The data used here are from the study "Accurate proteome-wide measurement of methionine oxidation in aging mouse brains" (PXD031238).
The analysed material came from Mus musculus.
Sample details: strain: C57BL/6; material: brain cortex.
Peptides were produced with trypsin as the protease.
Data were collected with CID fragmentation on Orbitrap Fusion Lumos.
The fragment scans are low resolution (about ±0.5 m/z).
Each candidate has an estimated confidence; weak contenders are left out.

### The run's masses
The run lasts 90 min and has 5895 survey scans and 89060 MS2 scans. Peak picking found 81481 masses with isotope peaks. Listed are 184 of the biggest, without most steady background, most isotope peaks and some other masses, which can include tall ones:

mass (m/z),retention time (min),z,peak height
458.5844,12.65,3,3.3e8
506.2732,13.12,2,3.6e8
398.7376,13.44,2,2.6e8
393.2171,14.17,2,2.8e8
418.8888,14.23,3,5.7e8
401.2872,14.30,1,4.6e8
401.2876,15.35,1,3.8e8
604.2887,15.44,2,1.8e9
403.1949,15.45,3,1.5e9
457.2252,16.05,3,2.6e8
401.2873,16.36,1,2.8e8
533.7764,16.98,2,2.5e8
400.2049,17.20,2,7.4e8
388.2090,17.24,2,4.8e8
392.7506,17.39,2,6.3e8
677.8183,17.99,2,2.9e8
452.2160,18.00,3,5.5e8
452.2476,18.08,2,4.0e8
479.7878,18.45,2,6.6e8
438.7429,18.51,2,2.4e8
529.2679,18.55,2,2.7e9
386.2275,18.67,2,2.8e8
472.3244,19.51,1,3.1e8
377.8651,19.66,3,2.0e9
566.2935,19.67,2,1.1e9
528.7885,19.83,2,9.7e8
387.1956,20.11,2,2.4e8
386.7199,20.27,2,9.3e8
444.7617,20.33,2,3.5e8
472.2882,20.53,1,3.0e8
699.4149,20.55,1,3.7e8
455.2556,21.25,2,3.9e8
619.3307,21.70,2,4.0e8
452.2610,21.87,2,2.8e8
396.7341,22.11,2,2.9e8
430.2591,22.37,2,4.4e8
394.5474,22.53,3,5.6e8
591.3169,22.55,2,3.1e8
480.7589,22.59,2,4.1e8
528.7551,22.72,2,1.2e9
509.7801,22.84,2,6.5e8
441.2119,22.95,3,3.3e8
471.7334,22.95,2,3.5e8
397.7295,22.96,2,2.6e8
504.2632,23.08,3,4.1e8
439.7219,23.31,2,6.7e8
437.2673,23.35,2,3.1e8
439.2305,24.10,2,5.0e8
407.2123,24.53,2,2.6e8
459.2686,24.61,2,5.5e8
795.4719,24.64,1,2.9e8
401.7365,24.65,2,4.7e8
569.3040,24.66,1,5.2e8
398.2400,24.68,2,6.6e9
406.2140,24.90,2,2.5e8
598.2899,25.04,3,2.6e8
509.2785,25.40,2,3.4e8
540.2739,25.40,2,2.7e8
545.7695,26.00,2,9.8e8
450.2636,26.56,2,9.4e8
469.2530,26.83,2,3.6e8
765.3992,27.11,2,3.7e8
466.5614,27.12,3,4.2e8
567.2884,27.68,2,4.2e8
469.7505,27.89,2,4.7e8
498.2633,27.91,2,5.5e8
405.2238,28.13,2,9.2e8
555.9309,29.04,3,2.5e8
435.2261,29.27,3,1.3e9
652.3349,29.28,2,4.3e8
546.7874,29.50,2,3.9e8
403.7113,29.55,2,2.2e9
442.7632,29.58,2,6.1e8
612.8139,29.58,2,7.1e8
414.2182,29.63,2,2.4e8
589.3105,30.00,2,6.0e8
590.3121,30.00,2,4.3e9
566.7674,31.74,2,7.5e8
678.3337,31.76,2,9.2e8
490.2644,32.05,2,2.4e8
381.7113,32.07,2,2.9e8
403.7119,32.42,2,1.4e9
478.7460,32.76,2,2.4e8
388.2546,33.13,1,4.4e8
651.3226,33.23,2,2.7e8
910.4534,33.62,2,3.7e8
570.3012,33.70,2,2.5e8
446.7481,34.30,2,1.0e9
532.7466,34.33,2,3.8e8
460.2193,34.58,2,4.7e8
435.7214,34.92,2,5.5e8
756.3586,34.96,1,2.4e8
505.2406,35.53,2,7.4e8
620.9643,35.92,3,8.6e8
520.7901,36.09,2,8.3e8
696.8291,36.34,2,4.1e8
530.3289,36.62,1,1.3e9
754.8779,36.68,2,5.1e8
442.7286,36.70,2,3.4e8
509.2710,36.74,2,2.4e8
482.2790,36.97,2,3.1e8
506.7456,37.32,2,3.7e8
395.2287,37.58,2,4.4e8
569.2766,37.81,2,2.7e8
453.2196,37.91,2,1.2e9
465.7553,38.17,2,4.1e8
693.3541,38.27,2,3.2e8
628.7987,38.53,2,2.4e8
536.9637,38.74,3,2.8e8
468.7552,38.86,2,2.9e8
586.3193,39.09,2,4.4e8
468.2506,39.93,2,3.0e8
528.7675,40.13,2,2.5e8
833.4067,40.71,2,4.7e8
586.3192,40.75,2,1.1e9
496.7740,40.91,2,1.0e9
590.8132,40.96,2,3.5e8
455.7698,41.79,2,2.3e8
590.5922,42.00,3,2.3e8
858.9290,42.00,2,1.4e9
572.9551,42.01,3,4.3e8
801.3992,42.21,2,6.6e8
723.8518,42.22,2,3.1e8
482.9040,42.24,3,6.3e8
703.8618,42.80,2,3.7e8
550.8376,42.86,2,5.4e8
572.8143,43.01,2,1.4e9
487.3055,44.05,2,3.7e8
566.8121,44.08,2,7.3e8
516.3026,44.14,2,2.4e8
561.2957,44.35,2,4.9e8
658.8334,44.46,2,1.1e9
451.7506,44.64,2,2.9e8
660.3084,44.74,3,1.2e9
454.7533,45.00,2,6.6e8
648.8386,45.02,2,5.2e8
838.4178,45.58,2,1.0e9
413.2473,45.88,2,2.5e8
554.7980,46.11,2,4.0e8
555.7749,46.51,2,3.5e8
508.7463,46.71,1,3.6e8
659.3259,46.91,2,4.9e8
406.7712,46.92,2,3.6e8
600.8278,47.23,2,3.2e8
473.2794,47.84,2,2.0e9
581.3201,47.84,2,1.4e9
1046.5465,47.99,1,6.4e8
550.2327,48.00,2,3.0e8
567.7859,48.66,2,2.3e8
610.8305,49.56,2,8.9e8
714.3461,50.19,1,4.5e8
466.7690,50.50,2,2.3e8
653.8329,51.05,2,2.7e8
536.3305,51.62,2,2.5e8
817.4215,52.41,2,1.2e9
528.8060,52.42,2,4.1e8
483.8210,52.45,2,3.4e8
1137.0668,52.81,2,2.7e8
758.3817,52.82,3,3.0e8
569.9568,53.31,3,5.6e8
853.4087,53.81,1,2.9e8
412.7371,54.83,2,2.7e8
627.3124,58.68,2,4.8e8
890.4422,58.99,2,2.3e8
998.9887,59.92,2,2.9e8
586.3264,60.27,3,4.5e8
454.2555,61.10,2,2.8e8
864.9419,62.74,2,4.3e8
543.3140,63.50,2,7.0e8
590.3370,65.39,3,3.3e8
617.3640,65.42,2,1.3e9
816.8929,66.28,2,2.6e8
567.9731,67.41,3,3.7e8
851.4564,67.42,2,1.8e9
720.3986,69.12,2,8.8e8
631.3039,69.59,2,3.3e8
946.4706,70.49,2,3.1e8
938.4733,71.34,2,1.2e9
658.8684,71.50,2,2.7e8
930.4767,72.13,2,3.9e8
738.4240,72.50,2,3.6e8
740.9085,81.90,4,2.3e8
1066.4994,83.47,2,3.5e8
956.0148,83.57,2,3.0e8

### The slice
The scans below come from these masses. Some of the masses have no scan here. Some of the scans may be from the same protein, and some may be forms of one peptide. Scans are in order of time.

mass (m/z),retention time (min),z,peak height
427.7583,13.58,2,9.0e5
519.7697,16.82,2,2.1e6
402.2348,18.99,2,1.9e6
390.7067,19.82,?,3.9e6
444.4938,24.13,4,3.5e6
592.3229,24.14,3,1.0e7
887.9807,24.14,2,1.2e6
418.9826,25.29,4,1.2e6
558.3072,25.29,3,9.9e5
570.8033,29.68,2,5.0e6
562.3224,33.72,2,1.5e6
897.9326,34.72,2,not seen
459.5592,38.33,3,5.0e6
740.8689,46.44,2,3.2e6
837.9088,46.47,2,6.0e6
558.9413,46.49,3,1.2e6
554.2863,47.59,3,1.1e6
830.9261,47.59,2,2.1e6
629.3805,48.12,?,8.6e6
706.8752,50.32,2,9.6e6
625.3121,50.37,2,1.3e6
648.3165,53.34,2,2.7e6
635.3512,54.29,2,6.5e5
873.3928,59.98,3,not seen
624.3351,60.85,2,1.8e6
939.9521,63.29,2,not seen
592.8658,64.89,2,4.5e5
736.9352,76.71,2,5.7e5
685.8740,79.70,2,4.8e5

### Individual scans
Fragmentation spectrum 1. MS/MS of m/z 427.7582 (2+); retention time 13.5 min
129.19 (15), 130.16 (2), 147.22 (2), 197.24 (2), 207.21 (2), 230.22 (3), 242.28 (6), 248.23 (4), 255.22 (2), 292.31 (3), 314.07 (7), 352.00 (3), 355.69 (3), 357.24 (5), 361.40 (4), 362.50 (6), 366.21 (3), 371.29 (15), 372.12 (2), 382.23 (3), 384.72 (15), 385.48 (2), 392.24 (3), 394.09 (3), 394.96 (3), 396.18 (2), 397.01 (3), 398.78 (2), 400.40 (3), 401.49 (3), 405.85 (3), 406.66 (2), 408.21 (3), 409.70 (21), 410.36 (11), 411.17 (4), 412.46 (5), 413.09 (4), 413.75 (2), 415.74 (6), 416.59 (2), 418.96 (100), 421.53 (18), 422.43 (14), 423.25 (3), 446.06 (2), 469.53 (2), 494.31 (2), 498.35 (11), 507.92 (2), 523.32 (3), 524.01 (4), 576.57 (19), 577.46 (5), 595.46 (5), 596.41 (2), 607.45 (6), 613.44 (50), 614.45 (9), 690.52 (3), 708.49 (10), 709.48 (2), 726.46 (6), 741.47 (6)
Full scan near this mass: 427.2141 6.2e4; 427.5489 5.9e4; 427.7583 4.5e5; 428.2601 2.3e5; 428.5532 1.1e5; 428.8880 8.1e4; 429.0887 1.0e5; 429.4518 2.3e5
Peak labels: y1 at 147.22; y2 at 248.23; y3 at 361.40; y4 at 498.35; y5 at 613.44; y6 at 741.47; y6 2+ at 371.29; b2 at 242.28; b3 at 357.24; b4 at 494.31; b5 at 607.45; b6 at 708.49; y1-H2O at 129.19; y2-H2O at 230.22; y5-H2O at 595.46; b6-H2O at 690.52; precursor-H2O 2+ at 418.96; y5 M+1 at 614.45; b6 M+1 at 709.48
Match: IKDHITK
Confidence: 99%
Other candidates: n/a
From: Centrosomal protein of 170 kDa protein B (Cep170b, Q80U49)

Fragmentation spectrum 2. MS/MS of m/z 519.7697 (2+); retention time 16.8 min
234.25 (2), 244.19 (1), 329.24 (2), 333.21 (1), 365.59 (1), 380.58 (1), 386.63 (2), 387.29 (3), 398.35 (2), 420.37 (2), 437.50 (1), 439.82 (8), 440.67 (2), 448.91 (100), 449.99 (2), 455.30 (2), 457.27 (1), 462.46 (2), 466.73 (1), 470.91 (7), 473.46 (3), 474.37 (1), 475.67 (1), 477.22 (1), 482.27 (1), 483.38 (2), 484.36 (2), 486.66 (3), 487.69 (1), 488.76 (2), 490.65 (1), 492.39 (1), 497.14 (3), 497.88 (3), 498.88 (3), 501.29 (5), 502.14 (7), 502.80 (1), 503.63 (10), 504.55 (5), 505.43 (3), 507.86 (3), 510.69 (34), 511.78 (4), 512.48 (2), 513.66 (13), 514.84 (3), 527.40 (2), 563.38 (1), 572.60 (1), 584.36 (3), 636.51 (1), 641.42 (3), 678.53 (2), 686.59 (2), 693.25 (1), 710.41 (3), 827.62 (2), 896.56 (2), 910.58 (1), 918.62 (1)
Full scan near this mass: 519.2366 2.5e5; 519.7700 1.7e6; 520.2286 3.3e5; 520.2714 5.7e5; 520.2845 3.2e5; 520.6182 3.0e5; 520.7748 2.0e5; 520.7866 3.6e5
Peak labels: y6 at 584.36; y7 at 641.42; y10 2+ at 448.91; b7 at 512.48; b9 at 710.41; precursor-H2O 2+ at 510.69
Match: AAPGTGGPTPGR
Confidence: 99%
Other candidates: n/a
From: OTU domain-containing protein 7A (Otud7a, Q8R554)

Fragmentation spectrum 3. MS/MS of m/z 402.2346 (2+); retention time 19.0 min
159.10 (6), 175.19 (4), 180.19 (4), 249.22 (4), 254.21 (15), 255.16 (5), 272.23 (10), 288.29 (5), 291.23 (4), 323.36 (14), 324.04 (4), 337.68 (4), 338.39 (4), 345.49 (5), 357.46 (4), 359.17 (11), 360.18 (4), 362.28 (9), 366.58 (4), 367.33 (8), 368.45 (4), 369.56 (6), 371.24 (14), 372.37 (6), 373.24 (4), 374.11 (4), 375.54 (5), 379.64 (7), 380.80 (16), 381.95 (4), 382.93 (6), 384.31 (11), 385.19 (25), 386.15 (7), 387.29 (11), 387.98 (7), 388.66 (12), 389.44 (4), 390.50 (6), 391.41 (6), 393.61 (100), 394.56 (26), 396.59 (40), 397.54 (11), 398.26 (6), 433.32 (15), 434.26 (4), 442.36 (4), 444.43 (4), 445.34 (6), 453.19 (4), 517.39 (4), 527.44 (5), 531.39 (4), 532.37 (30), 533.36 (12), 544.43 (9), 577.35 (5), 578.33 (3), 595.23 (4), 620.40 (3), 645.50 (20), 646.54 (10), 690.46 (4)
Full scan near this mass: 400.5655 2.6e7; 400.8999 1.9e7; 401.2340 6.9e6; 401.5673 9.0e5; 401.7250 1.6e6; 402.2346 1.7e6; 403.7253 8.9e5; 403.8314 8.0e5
Peak labels: y3 at 291.23; y4 at 362.28; y5 at 433.32; y6 at 532.37; y7 at 645.50; y7 2+ at 323.36; b2 at 159.10; b3 at 272.23; b4 at 371.24; b5 at 442.36; b3-H2O at 254.21; precursor-H2O 2+ at 393.61; y5 M+1 at 434.26; y6 M+1 at 533.36; y7 M+1 at 646.54
Match: ASIVAASGK
Confidence: 99%
Other candidates: n/a
From: G protein-regulated inducer of neurite outgrowth 3 (Gprin3, Q8BWS5)

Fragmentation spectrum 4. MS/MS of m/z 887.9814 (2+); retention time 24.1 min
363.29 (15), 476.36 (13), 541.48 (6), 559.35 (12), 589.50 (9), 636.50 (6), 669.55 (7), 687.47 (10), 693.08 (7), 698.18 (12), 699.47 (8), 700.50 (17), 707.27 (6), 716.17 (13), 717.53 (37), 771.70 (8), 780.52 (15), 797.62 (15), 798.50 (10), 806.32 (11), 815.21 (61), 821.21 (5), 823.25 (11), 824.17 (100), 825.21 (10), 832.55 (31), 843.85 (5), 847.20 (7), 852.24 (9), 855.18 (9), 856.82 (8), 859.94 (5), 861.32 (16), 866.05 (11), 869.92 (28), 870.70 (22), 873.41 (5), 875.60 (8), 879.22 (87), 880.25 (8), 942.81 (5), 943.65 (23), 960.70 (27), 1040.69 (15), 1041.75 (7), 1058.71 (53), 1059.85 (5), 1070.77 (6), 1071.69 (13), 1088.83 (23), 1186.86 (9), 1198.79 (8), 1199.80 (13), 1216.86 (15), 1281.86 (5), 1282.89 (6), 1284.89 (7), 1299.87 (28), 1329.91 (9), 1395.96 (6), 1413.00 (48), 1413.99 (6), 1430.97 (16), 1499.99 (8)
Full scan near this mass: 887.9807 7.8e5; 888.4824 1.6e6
Peak labels: y3 at 363.29; y4 at 476.36; y5 at 589.50; y6 at 717.53; y7 at 832.55; y8 at 960.70; y9 at 1088.83; y10 at 1216.86; y11 at 1329.91; y12 at 1430.97; y12 2+ at 716.17; y13 2+ at 780.52; y14 2+ at 824.17; b5 at 559.35; b6 at 687.47; b8 at 943.65; b9 at 1058.71; b10 at 1186.86; b11 at 1299.87; b12 at 1413.00; b13 at 1499.99; y6-H2O at 699.47; y6-NH3 at 700.50; y8-H2O at 942.81; y9-H2O at 1070.77; y9-NH3 at 1071.69; y10-H2O at 1198.79; y10-NH3 at 1199.80; y13-H2O 2+ at 771.70; b5-H2O at 541.48; b6-H2O at 669.55; b7-H2O at 797.62; b9-H2O at 1040.69; b11-H2O at 1281.86; b11-NH3 at 1282.89; b12-NH3 at 1395.96; b14 2+ or y14-H2O 2+ at 815.21; precursor-H2O 2+ at 879.22; b9 M+1 at 1059.85
Match: KSETLQQKDQILSEK
Confidence: 99%
Other candidates: n/a
From: Microtubule-associated protein 1A (Map1a, Q9QYR6)

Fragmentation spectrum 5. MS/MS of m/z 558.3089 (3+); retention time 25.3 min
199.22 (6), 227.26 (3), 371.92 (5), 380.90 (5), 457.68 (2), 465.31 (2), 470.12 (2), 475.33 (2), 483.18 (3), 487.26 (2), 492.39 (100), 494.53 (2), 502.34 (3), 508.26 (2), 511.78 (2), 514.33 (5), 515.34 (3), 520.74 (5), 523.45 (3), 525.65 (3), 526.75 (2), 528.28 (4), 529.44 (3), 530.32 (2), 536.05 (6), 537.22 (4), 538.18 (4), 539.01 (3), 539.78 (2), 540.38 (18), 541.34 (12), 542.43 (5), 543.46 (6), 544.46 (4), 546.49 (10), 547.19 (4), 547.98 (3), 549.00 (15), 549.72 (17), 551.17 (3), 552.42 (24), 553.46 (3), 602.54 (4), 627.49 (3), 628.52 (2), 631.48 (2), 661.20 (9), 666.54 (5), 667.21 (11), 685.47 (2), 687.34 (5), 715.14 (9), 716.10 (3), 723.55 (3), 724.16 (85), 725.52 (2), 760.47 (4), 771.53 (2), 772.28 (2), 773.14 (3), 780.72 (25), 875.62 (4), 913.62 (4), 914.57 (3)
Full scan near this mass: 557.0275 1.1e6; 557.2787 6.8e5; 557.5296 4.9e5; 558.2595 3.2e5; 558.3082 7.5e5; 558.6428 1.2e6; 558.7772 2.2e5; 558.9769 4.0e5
Peak labels: y4 at 502.34; y5 at 631.48; y6 at 760.47; y12 2+ at 724.16; y13 2+ at 780.72; b2 at 227.26; b6 at 685.47; b8 at 913.62; y9-H2O 2+ at 549.72; y12-H2O 2+ at 715.14; b5-NH3 at 540.38; b6-H2O at 667.21; a2 at 199.22; precursor-H2O 3+ at 552.42
Match: IIDKSQLDEENLKK
Confidence: 99%
Other candidates: n/a
From: Serine/threonine-protein kinase SIK3 (Sik3, Q6P4S6)

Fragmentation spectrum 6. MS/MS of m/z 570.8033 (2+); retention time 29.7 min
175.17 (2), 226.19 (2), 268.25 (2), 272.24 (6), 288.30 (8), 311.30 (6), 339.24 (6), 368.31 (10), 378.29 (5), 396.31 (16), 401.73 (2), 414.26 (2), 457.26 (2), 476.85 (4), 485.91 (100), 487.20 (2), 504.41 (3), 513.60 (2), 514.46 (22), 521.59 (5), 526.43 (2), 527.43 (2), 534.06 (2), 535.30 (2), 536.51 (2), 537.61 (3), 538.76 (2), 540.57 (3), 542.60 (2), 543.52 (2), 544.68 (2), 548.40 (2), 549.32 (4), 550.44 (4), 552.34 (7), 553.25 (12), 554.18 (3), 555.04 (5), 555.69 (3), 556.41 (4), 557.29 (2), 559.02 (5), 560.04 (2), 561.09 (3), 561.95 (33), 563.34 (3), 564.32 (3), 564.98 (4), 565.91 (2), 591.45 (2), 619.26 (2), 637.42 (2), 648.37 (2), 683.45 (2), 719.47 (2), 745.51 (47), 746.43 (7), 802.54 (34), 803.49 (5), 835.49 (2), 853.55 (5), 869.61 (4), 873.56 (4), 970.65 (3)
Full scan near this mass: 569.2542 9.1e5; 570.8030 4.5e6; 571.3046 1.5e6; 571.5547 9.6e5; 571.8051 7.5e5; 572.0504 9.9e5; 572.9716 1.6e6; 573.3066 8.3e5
Peak labels: y2 at 288.30; y4 at 504.41; y5 at 591.45; y7 at 745.51; y8 at 802.54; y9 at 873.56; y10 at 970.65; y10 2+ at 485.91; y11 2+ at 514.46; b4 at 339.24; b5 at 396.31; b7 at 550.44; b8 at 637.42; b10 at 853.55; b5-H2O at 378.29; b10-H2O at 835.49; a4 at 311.30; a5 at 368.31; precursor-H2O 2+ at 561.95; y7 M+1 at 746.43; y8 M+1 at 803.49
Match: LGPAGPGSSELR
Confidence: 99%
Other candidates: n/a
From: Complement C1q tumor necrosis factor-related protein 4 (C1qtnf4, Q8R066)

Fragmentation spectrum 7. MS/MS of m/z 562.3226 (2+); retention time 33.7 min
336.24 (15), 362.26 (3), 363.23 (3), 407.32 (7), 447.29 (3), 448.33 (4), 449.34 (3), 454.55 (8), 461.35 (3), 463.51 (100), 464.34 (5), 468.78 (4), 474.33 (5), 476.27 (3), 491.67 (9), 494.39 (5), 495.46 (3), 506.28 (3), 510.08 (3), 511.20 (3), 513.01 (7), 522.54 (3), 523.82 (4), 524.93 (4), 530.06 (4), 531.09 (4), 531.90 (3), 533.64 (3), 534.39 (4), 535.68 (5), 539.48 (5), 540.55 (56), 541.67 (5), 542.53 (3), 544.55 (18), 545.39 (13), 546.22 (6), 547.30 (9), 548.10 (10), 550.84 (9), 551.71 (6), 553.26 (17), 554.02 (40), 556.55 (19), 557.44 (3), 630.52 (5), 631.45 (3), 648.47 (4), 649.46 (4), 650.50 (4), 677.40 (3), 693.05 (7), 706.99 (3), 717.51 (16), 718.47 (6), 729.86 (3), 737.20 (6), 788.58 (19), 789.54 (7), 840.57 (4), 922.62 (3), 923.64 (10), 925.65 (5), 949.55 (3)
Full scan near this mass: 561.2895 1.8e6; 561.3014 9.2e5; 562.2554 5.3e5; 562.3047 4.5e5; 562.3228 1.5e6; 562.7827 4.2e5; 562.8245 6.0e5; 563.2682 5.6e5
Peak labels: y3 at 474.33; y5 at 630.52; y6 at 717.51; y7 at 788.58; y8 at 925.65; y8 2+ at 463.51; b3 at 336.24; b4 at 407.32; b5 at 494.39; b9 at 949.55; y4-NH3 at 556.55; y8-H2O 2+ at 454.55; b5-H2O at 476.27; precursor-H2O 2+ at 553.26; y4-NH3 M+1 at 557.44; y6 M+1 at 718.47; y7 M+1 at 789.54
Match: VVHASGVIWR
Confidence: 99%
Other candidates: n/a
From: NACHT and WD repeat domain-containing protein 2 (Nwd2, Q6P5U7)

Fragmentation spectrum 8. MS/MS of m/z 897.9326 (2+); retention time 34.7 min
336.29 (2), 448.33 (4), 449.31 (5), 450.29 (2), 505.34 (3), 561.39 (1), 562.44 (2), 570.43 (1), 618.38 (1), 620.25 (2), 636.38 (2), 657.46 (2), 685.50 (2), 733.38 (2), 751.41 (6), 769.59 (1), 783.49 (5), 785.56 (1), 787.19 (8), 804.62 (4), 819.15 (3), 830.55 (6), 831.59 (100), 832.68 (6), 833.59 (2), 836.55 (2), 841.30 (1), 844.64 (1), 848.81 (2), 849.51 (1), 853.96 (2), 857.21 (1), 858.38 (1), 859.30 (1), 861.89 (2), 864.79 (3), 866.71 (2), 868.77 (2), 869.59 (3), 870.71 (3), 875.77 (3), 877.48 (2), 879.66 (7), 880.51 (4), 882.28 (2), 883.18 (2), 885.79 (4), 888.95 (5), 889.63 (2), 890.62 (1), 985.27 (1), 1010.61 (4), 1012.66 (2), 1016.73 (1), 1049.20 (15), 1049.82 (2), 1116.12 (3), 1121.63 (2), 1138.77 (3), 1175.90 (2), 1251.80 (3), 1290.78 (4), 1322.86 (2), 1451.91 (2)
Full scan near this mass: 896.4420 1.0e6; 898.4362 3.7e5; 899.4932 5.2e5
Peak labels: y4 at 505.34; y6 at 783.49; y8 at 1010.61; y9 at 1138.77; y10 at 1251.80; y11 at 1322.86; y12 at 1451.91; y14 2+ at 819.15; b7 at 657.46; b8 at 785.56; b10 at 1012.66; b12 at 1290.78; y9-NH3 at 1121.63
Match: ASGKEALQNIYDQSDR
Confidence: 99%
Other candidates: n/a
From: Dihydropyrimidinase-related protein 2 (Dpysl2, A0AAQ4VMY7)

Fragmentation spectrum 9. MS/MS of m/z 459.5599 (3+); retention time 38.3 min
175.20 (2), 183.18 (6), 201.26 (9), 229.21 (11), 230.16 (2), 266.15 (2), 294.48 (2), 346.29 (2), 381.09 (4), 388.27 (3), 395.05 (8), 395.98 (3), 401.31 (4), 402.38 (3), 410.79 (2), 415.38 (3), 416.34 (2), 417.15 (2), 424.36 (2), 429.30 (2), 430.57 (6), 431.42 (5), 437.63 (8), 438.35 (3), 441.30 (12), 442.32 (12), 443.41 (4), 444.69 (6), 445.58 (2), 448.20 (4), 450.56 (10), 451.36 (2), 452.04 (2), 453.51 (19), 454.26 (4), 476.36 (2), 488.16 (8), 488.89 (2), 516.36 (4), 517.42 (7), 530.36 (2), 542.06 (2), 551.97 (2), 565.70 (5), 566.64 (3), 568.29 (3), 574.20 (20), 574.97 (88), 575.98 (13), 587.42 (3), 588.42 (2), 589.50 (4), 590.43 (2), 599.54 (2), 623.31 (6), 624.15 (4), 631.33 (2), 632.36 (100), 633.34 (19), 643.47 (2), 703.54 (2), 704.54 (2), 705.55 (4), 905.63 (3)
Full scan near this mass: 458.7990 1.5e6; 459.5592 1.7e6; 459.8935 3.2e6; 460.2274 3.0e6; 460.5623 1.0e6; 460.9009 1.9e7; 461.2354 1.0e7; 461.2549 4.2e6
Peak labels: y1 at 175.20; y4 at 517.42; y8 at 905.63; y8 2+ at 453.51; y9 2+ at 488.89; y11 2+ at 574.97; b1 at 229.21; b3 at 401.31; b5 at 587.42; a1 or b3 2+ at 201.26
Match: [Acetyl]-WTAADMAAQITR
Confidence: 90%
Other candidates: n/a
From: H-2 class I histocompatibility antigen, D-B alpha chain (H2-D1, P01899) (or a close relative)

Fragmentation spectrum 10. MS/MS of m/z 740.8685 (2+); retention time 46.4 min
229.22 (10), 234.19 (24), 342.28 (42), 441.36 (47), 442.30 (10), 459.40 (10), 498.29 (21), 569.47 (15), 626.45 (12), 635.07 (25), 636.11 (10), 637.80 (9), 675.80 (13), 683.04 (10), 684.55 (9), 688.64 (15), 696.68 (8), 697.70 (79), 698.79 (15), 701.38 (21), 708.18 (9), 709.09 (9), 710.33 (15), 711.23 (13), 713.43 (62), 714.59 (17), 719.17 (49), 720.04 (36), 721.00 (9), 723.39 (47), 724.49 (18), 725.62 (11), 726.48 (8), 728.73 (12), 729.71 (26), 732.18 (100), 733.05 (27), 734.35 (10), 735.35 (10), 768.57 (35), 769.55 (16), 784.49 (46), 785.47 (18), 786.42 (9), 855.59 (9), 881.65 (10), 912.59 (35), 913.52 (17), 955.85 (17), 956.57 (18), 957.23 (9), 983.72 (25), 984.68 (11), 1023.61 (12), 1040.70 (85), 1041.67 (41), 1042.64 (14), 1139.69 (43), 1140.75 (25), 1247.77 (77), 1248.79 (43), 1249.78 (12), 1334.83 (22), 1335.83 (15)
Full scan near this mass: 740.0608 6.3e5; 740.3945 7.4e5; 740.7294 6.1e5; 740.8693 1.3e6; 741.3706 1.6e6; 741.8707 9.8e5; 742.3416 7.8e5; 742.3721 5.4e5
Peak labels: y2 at 234.19; y4 at 498.29; y5 at 626.45; y6 at 713.43; y7 at 784.49; y8 at 912.59; y9 at 1040.70; y10 at 1139.69; b2 at 229.22; b3 at 342.28; b4 at 441.36; b5 at 569.47; b6 at 697.70; b7 at 768.57; b8 at 855.59; b9 at 983.72; b11 at 1247.77; b12 at 1334.83; y9-NH3 at 1023.61; precursor-H2O 2+ at 732.18; b4 M+1 at 442.30; b6 M+1 at 698.79; y6 M+1 at 714.59; b7 M+1 at 769.55; y7 M+1 at 785.47; y8 M+1 at 913.52; b9 M+1 at 984.68; y9 M+1 at 1041.67; y10 M+1 at 1140.75; b11 M+1 at 1248.79; b12 M+1 at 1335.83
Match: DLLVQQASQC[+47.9847]LSK
Confidence: 40%
Other candidates: n/a
From: Heterogeneous nuclear ribonucleoprotein U-like protein 2 (Hnrnpul2, Q00PI9), if the peptide is right

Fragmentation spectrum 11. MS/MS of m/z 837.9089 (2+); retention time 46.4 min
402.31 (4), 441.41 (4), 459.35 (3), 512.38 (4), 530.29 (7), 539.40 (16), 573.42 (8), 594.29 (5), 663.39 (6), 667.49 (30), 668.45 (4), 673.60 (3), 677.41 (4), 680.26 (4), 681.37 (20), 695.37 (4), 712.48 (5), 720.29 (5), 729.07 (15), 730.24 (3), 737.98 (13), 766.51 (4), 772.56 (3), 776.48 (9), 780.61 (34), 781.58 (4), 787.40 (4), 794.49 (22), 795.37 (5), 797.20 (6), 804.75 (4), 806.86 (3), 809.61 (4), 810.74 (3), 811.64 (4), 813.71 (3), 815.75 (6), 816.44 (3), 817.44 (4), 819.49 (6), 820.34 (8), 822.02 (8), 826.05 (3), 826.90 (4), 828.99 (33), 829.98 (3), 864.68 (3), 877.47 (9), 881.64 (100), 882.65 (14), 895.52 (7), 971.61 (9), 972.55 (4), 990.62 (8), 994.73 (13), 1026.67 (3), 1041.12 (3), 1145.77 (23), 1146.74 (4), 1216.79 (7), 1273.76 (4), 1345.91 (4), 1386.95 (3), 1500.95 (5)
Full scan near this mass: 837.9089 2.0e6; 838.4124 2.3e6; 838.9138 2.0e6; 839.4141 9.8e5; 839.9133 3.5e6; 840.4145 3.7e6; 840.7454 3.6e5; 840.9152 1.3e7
Peak labels: y3 at 402.31; y4 at 539.40; y5 at 667.49; y6 at 780.61; y7 at 881.64; y8 at 994.73; y9 at 1145.77; y9 2+ at 573.42; y10 at 1216.79; y11 at 1345.91; y11 2+ at 673.60; y12 2+ at 737.98; b4 at 459.35; b5 at 530.29; b6 at 681.37; b7 at 794.49; b8 at 895.52; b11 at 1273.76; b13 at 1500.95; y7-NH3 at 864.68; y12-H2O 2+ at 729.07; b5-H2O at 512.38; b6-H2O at 663.39; b7-H2O at 776.48; b8-H2O at 877.47; b9-H2O at 990.62; a7 at 766.51; precursor-H2O 2+ at 828.99; y5 M+1 at 668.45; y6 M+1 at 781.58; b7 M+1 at 795.37; y7 M+1 at 882.65; y9 M+1 at 1146.74
Match: SIEEAC[+47.9847]LTLQHLNR
Confidence: 40%
Other candidates: n/a
From: Microtubule-associated protein 1A (Map1a, Q9QYR6), if the peptide is right

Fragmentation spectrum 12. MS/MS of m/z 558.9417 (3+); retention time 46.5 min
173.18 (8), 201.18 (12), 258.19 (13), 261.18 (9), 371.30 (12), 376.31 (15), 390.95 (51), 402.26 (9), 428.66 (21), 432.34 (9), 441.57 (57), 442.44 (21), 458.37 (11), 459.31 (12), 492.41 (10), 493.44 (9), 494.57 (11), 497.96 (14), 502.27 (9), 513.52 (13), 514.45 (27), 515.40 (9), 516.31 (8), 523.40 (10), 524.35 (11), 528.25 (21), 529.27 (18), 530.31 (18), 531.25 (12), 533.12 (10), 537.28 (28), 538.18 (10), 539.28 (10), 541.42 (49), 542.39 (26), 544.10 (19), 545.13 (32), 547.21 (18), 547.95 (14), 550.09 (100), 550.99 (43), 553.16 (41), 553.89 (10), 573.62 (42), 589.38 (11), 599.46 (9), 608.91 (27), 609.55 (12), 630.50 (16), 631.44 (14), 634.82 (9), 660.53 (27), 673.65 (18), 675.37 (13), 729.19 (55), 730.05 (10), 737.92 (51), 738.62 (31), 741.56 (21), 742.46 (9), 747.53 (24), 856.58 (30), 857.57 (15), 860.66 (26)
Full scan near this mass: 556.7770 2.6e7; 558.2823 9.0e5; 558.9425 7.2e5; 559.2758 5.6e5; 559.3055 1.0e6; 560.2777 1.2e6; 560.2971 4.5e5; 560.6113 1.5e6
Peak labels: y3 at 402.26; y6 2+ at 390.95; y7 2+ at 441.57; y8 2+ at 497.96; y9 2+ at 573.62; y10 2+ at 608.91; y11 2+ at 673.65; y12 2+ at 737.92; b2 at 201.18; b4 at 459.31; a2 at 173.18; precursor-H2O 3+ at 553.16
Match: SIEEAC[+47.9847]LTLQHLNR
Confidence: 40%
Other candidates: n/a
From: Microtubule-associated protein 1A (Map1a, Q9QYR6), if the peptide is right

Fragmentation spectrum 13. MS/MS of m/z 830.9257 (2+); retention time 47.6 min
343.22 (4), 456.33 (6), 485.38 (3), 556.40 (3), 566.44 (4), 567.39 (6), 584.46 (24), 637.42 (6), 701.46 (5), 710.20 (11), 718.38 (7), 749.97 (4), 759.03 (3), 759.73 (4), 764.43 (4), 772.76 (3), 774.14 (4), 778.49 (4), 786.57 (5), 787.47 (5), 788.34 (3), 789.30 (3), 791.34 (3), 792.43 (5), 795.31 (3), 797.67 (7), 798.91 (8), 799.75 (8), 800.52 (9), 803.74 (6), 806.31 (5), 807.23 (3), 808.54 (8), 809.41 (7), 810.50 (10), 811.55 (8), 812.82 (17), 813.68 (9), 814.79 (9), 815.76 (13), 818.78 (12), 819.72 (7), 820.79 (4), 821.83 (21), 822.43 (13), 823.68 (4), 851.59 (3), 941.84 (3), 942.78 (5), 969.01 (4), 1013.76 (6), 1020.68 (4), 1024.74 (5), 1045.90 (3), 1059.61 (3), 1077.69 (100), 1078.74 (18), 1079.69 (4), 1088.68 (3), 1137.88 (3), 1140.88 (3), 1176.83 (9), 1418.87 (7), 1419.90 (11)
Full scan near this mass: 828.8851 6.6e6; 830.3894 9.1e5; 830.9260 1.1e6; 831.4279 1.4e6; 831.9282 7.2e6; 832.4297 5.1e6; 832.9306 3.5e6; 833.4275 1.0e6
Peak labels: y5 at 637.42; y7 at 851.59; y9 at 1077.69; y10 at 1176.83; y12 at 1419.90; b4 at 485.38; b5 at 584.46; b7 at 810.50; b9 at 1024.74; y9-H2O at 1059.61; b5-H2O at 566.44; b5-NH3 at 567.39; b7-H2O at 792.43; a5 at 556.40; precursor-H2O 2+ at 821.83; y9 M+1 at 1078.74
Match: LQDQVPETIETLM[Oxidation]K
Confidence: 99%
Other candidates: n/a
From: Phospholipid-transporting ATPase IA (Atp8a1, P70704)

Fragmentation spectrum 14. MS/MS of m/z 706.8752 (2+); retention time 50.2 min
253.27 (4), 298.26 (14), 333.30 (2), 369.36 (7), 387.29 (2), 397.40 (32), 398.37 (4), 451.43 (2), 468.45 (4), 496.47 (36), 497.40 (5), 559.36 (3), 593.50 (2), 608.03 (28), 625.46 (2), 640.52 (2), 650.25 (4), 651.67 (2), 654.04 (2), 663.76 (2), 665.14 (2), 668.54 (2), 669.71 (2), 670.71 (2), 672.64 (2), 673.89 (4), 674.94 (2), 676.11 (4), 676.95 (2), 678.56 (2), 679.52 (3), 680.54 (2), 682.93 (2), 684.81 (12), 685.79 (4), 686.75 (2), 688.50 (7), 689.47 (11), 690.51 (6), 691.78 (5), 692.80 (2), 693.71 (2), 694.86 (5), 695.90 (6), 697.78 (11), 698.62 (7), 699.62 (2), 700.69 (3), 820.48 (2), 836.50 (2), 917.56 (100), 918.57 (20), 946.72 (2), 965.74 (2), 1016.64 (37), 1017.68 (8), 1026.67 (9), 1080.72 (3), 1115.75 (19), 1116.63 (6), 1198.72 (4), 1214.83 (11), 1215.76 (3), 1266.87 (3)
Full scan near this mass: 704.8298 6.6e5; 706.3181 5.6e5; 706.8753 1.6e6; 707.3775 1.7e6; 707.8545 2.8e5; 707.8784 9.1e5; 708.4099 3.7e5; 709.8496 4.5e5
Peak labels: y2 at 333.30; y6 at 820.48; y7 at 917.56; y8 at 1016.64; y9 at 1115.75; y10 at 1214.83; y10 2+ at 608.03; b3 at 298.26; b4 at 397.40; b5 at 496.47; b6 at 593.50; b9 at 965.74; b10 at 1080.72; b11 at 1266.87; y4-H2O at 559.36; y5-H2O at 688.50; a4 at 369.36; a5 at 468.45; y5-NH3 or b7-H2O at 689.47; precursor-H2O 2+ at 697.78; b4 M+1 at 398.37; b5 M+1 at 497.40; y7 M+1 at 918.57; y8 M+1 at 1017.68; y9 M+1 at 1116.63; y10 M+1 at 1215.76
Match: VVVVVPNEEDWK
Confidence: 99%
Other candidates: n/a
From: Heterogeneous nuclear ribonucleoprotein U-like protein 2 (Hnrnpul2, Q00PI9)

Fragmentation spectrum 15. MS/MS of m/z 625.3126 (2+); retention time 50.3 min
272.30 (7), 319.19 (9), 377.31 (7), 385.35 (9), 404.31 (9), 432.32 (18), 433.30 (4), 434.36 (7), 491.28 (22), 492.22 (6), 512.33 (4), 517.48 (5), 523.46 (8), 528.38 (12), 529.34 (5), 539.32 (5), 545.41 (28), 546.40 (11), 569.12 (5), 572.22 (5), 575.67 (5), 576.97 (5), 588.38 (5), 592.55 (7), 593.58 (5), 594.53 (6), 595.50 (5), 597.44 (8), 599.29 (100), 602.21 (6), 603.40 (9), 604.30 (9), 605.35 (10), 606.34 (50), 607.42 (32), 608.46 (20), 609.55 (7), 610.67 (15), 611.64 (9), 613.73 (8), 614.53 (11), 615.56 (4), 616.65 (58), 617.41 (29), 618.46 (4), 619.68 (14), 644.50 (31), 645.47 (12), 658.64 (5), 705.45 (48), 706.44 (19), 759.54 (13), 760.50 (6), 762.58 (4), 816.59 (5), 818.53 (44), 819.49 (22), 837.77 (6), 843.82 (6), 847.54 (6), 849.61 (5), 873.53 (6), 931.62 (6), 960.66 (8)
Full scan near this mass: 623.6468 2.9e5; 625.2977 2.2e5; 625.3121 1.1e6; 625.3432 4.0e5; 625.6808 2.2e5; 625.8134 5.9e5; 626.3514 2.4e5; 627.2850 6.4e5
Peak labels: y3 at 377.31; y4 at 434.36; y5 at 491.28; y6 at 606.34; y7 at 705.45; y8 at 818.53; y9 at 931.62; y10 2+ at 523.46; b3 at 319.19; b4 at 432.32; b5 at 545.41; b6 at 644.50; b7 at 759.54; b8 at 816.59; b9 at 873.53; b10 at 960.66; y2-H2O at 272.30; b5-NH3 at 528.38; a4 at 404.31; a5 at 517.48; precursor-H2O 2+ at 616.65; b4 M+1 at 433.30; y5 M+1 at 492.22; b5-NH3 M+1 at 529.34; b5 M+1 at 546.40; b6 M+1 at 645.47; y7 M+1 at 706.44; b7 M+1 at 760.50; y8 M+1 at 819.49
Match: GFNILVDGGSDR
Confidence: 99%
Other candidates: n/a
From: Microtubule-associated protein 1A (Map1a, Q9QYR6)

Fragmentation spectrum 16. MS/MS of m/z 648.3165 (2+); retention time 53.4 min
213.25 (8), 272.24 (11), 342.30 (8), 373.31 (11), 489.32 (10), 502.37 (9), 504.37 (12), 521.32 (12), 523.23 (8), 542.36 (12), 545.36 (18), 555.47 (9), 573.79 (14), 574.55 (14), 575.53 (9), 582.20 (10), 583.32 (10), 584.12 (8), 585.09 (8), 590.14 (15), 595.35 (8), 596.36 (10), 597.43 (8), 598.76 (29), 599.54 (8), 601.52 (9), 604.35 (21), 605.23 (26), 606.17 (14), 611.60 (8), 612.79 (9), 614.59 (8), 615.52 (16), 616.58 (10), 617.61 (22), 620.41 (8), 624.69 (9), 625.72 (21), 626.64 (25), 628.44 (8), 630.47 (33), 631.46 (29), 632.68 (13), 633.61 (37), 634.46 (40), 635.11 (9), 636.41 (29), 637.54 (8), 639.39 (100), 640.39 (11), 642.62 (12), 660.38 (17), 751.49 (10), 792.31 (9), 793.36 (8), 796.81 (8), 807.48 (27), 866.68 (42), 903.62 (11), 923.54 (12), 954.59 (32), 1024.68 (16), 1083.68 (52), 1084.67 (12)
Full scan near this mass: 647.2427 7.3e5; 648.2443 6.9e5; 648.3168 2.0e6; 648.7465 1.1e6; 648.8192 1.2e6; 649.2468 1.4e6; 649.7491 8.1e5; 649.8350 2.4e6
Peak labels: y2 at 272.24; y3 at 373.31; y5 at 545.36; y6 at 660.38; y7 at 807.48; y8 at 954.59; y9 at 1083.68; y9 2+ at 542.36; b2 at 213.25; b3 at 342.30; b4 at 489.32; b5 at 636.41; b6 at 751.49; b8 at 923.54; b9 at 1024.68; precursor-H2O 2+ at 639.39; b5 M+1 at 637.54; y9 M+1 at 1084.67
Match: VIEFFDGDTPR
Confidence: 99%
Other candidates: n/a
From: Centrosomal protein of 170 kDa protein B (Cep170b, Q80U49)

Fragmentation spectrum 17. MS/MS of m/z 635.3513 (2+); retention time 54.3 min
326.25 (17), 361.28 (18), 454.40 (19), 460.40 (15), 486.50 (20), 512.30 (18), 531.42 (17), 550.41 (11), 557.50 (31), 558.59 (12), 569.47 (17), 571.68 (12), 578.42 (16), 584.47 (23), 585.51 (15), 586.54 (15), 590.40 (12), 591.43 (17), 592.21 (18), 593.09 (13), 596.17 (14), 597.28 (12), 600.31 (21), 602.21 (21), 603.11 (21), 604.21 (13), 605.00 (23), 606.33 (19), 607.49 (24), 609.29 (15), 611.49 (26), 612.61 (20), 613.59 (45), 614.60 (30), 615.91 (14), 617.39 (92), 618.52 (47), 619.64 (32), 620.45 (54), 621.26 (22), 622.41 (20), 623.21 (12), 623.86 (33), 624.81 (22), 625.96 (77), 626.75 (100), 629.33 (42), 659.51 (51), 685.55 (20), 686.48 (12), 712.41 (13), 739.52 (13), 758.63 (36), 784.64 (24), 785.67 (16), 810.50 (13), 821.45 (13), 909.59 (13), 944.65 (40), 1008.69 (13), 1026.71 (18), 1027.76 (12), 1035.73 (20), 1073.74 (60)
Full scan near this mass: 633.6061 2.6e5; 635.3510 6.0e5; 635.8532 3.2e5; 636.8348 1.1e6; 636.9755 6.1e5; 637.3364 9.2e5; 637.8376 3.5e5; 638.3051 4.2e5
Peak labels: y3 at 361.28; y4 at 460.40; y5 at 531.42; y6 at 659.51; y7 at 758.63; y8 at 944.65; y9 at 1073.74; b3 at 326.25; b4 at 512.30; b5 at 611.49; b6 at 739.52; b7 at 810.50; b8 at 909.59; b9 at 1008.69; precursor-H2O 2+ at 626.75
Match: PVEWVQAVVSR
Confidence: 99%
Other candidates: n/a
From: Neurofibromin (Nf1, Q04690)

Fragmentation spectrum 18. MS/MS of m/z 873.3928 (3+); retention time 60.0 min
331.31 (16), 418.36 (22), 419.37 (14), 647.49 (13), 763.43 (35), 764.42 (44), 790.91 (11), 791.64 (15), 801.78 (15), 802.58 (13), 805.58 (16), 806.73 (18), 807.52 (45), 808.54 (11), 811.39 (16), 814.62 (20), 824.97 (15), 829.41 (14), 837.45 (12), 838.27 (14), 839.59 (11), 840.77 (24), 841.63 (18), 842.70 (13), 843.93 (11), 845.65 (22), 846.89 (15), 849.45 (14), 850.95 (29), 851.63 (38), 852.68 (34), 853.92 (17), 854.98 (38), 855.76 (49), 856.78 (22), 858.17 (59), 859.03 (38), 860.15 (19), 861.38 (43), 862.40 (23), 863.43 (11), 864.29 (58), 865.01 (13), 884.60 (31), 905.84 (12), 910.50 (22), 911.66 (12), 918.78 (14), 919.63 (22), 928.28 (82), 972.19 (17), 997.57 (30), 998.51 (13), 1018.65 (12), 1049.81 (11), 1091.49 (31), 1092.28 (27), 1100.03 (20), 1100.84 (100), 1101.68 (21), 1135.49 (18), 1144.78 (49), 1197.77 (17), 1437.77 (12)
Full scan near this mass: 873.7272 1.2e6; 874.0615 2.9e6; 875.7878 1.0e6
Peak labels: y3 at 331.31; y4 at 418.36; y7 at 763.43; y8 at 910.50; y9 at 997.57; y11 at 1197.77; y16 2+ at 884.60; y17 2+ at 928.28; y20 2+ at 1091.49; b6 at 764.42; b11 2+ at 647.49; b14 2+ at 811.39; b15 2+ at 854.98; b17 2+ at 972.19; b19 2+ at 1100.84; b20 2+ at 1144.78; y8 M+1 at 911.66; y9 M+1 at 998.51
Match: DLWPMVSPEDTQSLSFSEESPSK plus a sodium ion in place of a proton (+21.982 Da), site not determined
Confidence: 40%
Other candidates: n/a
From: Microtubule-associated protein 1A (Map1a, Q9QYR6), if the peptide is right

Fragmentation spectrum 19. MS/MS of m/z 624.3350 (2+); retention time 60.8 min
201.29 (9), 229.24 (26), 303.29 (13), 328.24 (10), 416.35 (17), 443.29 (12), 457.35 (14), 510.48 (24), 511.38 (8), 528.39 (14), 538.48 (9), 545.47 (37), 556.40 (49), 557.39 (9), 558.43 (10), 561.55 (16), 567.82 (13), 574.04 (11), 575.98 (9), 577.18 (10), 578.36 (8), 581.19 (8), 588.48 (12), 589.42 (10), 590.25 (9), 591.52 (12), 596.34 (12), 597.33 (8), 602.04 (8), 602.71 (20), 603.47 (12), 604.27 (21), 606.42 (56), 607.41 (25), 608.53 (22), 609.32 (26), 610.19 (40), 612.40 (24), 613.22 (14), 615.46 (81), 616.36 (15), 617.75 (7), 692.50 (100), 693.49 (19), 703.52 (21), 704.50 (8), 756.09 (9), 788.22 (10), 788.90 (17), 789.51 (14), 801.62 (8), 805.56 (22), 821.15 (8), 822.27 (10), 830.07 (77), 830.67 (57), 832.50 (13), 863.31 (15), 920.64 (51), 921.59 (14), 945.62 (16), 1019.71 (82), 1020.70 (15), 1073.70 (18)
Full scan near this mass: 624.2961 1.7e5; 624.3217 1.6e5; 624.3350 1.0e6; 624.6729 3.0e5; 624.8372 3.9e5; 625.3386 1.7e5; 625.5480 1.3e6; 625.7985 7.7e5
Peak labels: y2 at 303.29; y3 at 416.35; y4 at 545.47; y5 at 692.50; y6 at 805.56; y7 at 920.64; y8 at 1019.71; y8 2+ at 510.48; b2 at 229.24; b3 at 328.24; b4 at 443.29; b5 at 556.40; b6 at 703.52; b7 at 832.50; b8 at 945.62; b9 at 1073.70; b5-H2O at 538.48; a2 at 201.29; y4-NH3 or a5 at 528.39; precursor-H2O 2+ at 615.46; b5 M+1 at 557.39; y5 M+1 at 693.49; b6 M+1 at 704.50; y7 M+1 at 921.59; y8 M+1 at 1020.70
Match: VEVDIFELQR
Confidence: 99%
Other candidates: n/a
From: Glutamate receptor ionotropic, kainate 5 (Grik5, Q61626)

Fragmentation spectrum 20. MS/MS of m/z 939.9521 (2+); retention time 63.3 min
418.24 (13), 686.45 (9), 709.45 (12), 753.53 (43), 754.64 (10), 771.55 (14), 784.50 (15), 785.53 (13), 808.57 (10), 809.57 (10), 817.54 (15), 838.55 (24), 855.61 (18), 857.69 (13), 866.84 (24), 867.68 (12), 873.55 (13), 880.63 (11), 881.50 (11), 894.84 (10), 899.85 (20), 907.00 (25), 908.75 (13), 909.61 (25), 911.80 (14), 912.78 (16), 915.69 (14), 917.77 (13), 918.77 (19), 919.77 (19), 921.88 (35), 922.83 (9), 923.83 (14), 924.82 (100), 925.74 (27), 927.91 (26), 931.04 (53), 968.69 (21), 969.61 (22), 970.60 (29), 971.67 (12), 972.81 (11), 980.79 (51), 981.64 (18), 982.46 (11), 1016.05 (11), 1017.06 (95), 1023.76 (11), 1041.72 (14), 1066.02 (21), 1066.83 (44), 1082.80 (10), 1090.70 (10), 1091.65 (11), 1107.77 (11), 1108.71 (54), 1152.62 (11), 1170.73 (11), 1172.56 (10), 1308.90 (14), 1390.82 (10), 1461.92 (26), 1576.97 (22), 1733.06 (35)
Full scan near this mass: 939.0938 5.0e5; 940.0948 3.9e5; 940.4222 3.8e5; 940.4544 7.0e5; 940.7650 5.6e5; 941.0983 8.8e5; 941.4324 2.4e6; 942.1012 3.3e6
Peak labels: y4 at 418.24; b8 at 771.55; b10 at 970.60; b11 at 1041.72; b12 at 1170.73; b8-H2O at 753.53; b12-H2O at 1152.62; b9-H2O or y18 2+ at 881.50; b8-H2O M+1 at 754.64; b10 M+1 at 971.67
Match: DALAEATVQAAEM[Oxidation]AADGVK picked at isotope +2
Confidence: 35%
Other candidates: n/a
From: Intermembrane lipid transfer protein VPS13A (Vps13a, Q5H8C4), if the peptide is right

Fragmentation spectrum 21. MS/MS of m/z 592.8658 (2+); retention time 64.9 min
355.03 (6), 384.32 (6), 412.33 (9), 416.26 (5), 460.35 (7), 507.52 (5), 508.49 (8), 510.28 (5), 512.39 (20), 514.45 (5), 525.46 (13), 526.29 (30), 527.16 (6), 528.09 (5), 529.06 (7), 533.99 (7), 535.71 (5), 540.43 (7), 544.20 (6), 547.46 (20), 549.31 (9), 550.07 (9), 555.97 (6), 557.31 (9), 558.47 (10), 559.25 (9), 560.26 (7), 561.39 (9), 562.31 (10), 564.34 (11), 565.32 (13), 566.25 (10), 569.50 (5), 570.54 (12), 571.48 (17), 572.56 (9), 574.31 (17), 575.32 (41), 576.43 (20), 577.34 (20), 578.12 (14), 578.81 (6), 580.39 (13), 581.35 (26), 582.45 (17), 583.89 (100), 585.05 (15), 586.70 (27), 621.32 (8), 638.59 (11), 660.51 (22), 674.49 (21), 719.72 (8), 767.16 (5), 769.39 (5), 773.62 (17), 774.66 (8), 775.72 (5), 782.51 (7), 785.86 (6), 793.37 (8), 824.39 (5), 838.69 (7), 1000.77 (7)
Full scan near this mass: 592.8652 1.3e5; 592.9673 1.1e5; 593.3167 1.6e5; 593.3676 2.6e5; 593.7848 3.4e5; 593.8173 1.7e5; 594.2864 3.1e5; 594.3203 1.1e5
Peak labels: y4 at 460.35; y5 at 547.46; y6 at 660.51; y7 at 773.62; y9 at 1000.77; b4 at 412.33; b5 at 525.46; b6 at 638.59; b8 at 838.69; b5-H2O at 507.52; b5-NH3 at 508.49; a4 at 384.32; precursor-H2O 2+ at 583.89; y7 M+1 at 774.66
Match: LANLILSLEAK
Confidence: 99%
Other candidates: n/a
From: OTU domain-containing protein 7A (Otud7a, Q8R554)

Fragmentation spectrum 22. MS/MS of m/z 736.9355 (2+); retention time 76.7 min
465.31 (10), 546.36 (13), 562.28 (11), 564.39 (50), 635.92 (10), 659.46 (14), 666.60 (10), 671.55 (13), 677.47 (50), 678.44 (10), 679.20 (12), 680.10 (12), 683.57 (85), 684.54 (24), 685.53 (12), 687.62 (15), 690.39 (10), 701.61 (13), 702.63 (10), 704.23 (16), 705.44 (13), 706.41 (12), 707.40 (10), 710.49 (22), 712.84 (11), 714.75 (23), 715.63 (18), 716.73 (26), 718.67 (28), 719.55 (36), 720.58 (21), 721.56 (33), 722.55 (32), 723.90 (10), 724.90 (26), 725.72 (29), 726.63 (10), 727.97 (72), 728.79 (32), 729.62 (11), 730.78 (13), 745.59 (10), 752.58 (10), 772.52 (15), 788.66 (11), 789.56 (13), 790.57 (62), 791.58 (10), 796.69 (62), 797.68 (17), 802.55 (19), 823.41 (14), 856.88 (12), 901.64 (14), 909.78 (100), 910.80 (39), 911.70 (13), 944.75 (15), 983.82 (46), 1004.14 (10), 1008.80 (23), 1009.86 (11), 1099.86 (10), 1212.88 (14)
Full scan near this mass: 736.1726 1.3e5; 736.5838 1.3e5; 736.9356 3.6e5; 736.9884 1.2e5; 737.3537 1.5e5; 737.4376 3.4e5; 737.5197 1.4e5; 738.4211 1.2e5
Peak labels: none
Match: unassigned

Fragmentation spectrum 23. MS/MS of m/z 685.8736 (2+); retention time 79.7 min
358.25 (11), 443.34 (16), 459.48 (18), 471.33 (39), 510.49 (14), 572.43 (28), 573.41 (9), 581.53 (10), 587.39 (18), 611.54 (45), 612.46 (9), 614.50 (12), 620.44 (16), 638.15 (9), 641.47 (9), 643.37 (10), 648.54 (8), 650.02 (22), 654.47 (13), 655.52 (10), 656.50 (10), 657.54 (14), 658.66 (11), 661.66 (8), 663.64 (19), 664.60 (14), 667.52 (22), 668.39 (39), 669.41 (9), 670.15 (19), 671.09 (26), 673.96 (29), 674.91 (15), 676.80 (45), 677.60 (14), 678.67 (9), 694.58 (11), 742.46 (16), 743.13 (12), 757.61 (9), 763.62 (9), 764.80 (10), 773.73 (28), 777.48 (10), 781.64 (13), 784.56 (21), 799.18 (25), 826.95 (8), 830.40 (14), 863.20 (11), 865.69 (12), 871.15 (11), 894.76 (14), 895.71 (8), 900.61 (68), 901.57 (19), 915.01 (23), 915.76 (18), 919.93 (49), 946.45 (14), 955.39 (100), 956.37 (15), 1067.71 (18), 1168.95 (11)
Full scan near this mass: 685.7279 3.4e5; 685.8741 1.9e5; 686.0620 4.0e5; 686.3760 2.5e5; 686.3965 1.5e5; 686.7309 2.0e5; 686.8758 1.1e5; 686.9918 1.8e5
Peak labels: y6 at 587.39; y9 at 900.61; b3 at 358.25; b4 at 471.33; b7 at 784.56; b10 at 1067.71; a4 at 443.34; precursor-H2O 2+ at 676.80; y9 M+1 at 901.57
Match: LEDLPSEGLLTAL
Confidence: 95%
Other candidates: n/a
From: Solute carrier family 2, facilitated glucose transporter member 3 (Slc2a3, P32037)

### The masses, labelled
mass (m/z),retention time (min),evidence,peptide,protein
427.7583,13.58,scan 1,IKDHITK,Cep170b
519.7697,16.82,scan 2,AAPGTGGPTPGR,Otud7a
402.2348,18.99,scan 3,ASIVAASGK,Gprin3
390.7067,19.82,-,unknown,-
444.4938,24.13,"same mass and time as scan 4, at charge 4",KSETLQQKDQILSEK,Map1a
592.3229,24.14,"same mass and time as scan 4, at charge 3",KSETLQQKDQILSEK,Map1a
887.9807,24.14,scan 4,KSETLQQKDQILSEK,Map1a
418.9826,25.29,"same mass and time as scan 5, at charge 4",IIDKSQLDEENLKK,Sik3
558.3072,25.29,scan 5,IIDKSQLDEENLKK,Sik3
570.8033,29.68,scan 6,LGPAGPGSSELR,C1qtnf4
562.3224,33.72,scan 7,VVHASGVIWR,Nwd2
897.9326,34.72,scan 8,ASGKEALQNIYDQSDR,Dpysl2
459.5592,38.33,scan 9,[Acetyl]-WTAADMAAQITR,H2-D1 (or a close relative)
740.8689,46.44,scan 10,DLLVQQASQC[+47.9847]LSK (only a guess),"Hnrnpul2, if the peptide is right"
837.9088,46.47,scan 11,SIEEAC[+47.9847]LTLQHLNR (only a guess),"Map1a, if the peptide is right"
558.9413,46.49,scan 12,SIEEAC[+47.9847]LTLQHLNR (only a guess),"Map1a, if the peptide is right"
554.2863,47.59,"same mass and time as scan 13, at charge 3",LQDQVPETIETLM[Oxidation]K,Atp8a1
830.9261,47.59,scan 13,LQDQVPETIETLM[Oxidation]K,Atp8a1
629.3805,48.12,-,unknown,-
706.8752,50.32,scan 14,VVVVVPNEEDWK,Hnrnpul2
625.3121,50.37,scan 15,GFNILVDGGSDR,Map1a
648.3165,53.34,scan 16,VIEFFDGDTPR,Cep170b
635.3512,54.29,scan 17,PVEWVQAVVSR,Nf1
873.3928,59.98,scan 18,"DLWPMVSPEDTQSLSFSEESPSK plus a sodium ion in place of a proton (+21.982 Da), site not determined (only a guess)","Map1a, if the peptide is right"
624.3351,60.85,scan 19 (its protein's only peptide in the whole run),VEVDIFELQR,Grik5 (rests on one peptide)
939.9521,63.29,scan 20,DALAEATVQAAEM[Oxidation]AADGVK picked at isotope +2 (only a guess),"Vps13a, if the peptide is right"
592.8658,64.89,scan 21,LANLILSLEAK,Otud7a
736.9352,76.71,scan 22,unknown,-
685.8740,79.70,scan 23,LEDLPSEGLLTAL,Slc2a3

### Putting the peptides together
- Scans 1 and 16: 2 peptides of Centrosomal protein of 170 kDa protein B (Cep170b, Q80U49). These scans cover residues 283-289 and 405-415 of its 1574 residues.
- Scans 2 and 21: 2 peptides of OTU domain-containing protein 7A (Otud7a, Q8R554). These scans cover residues 423-433 and 759-770 of its 926 residues.
- Scans 4 and 15: 2 peptides of Microtubule-associated protein 1A (Map1a, Q9QYR6). These scans cover residues 57-68 and 1348-1362 of its 2776 residues. Scans 11, 12 and 18 may belong here too.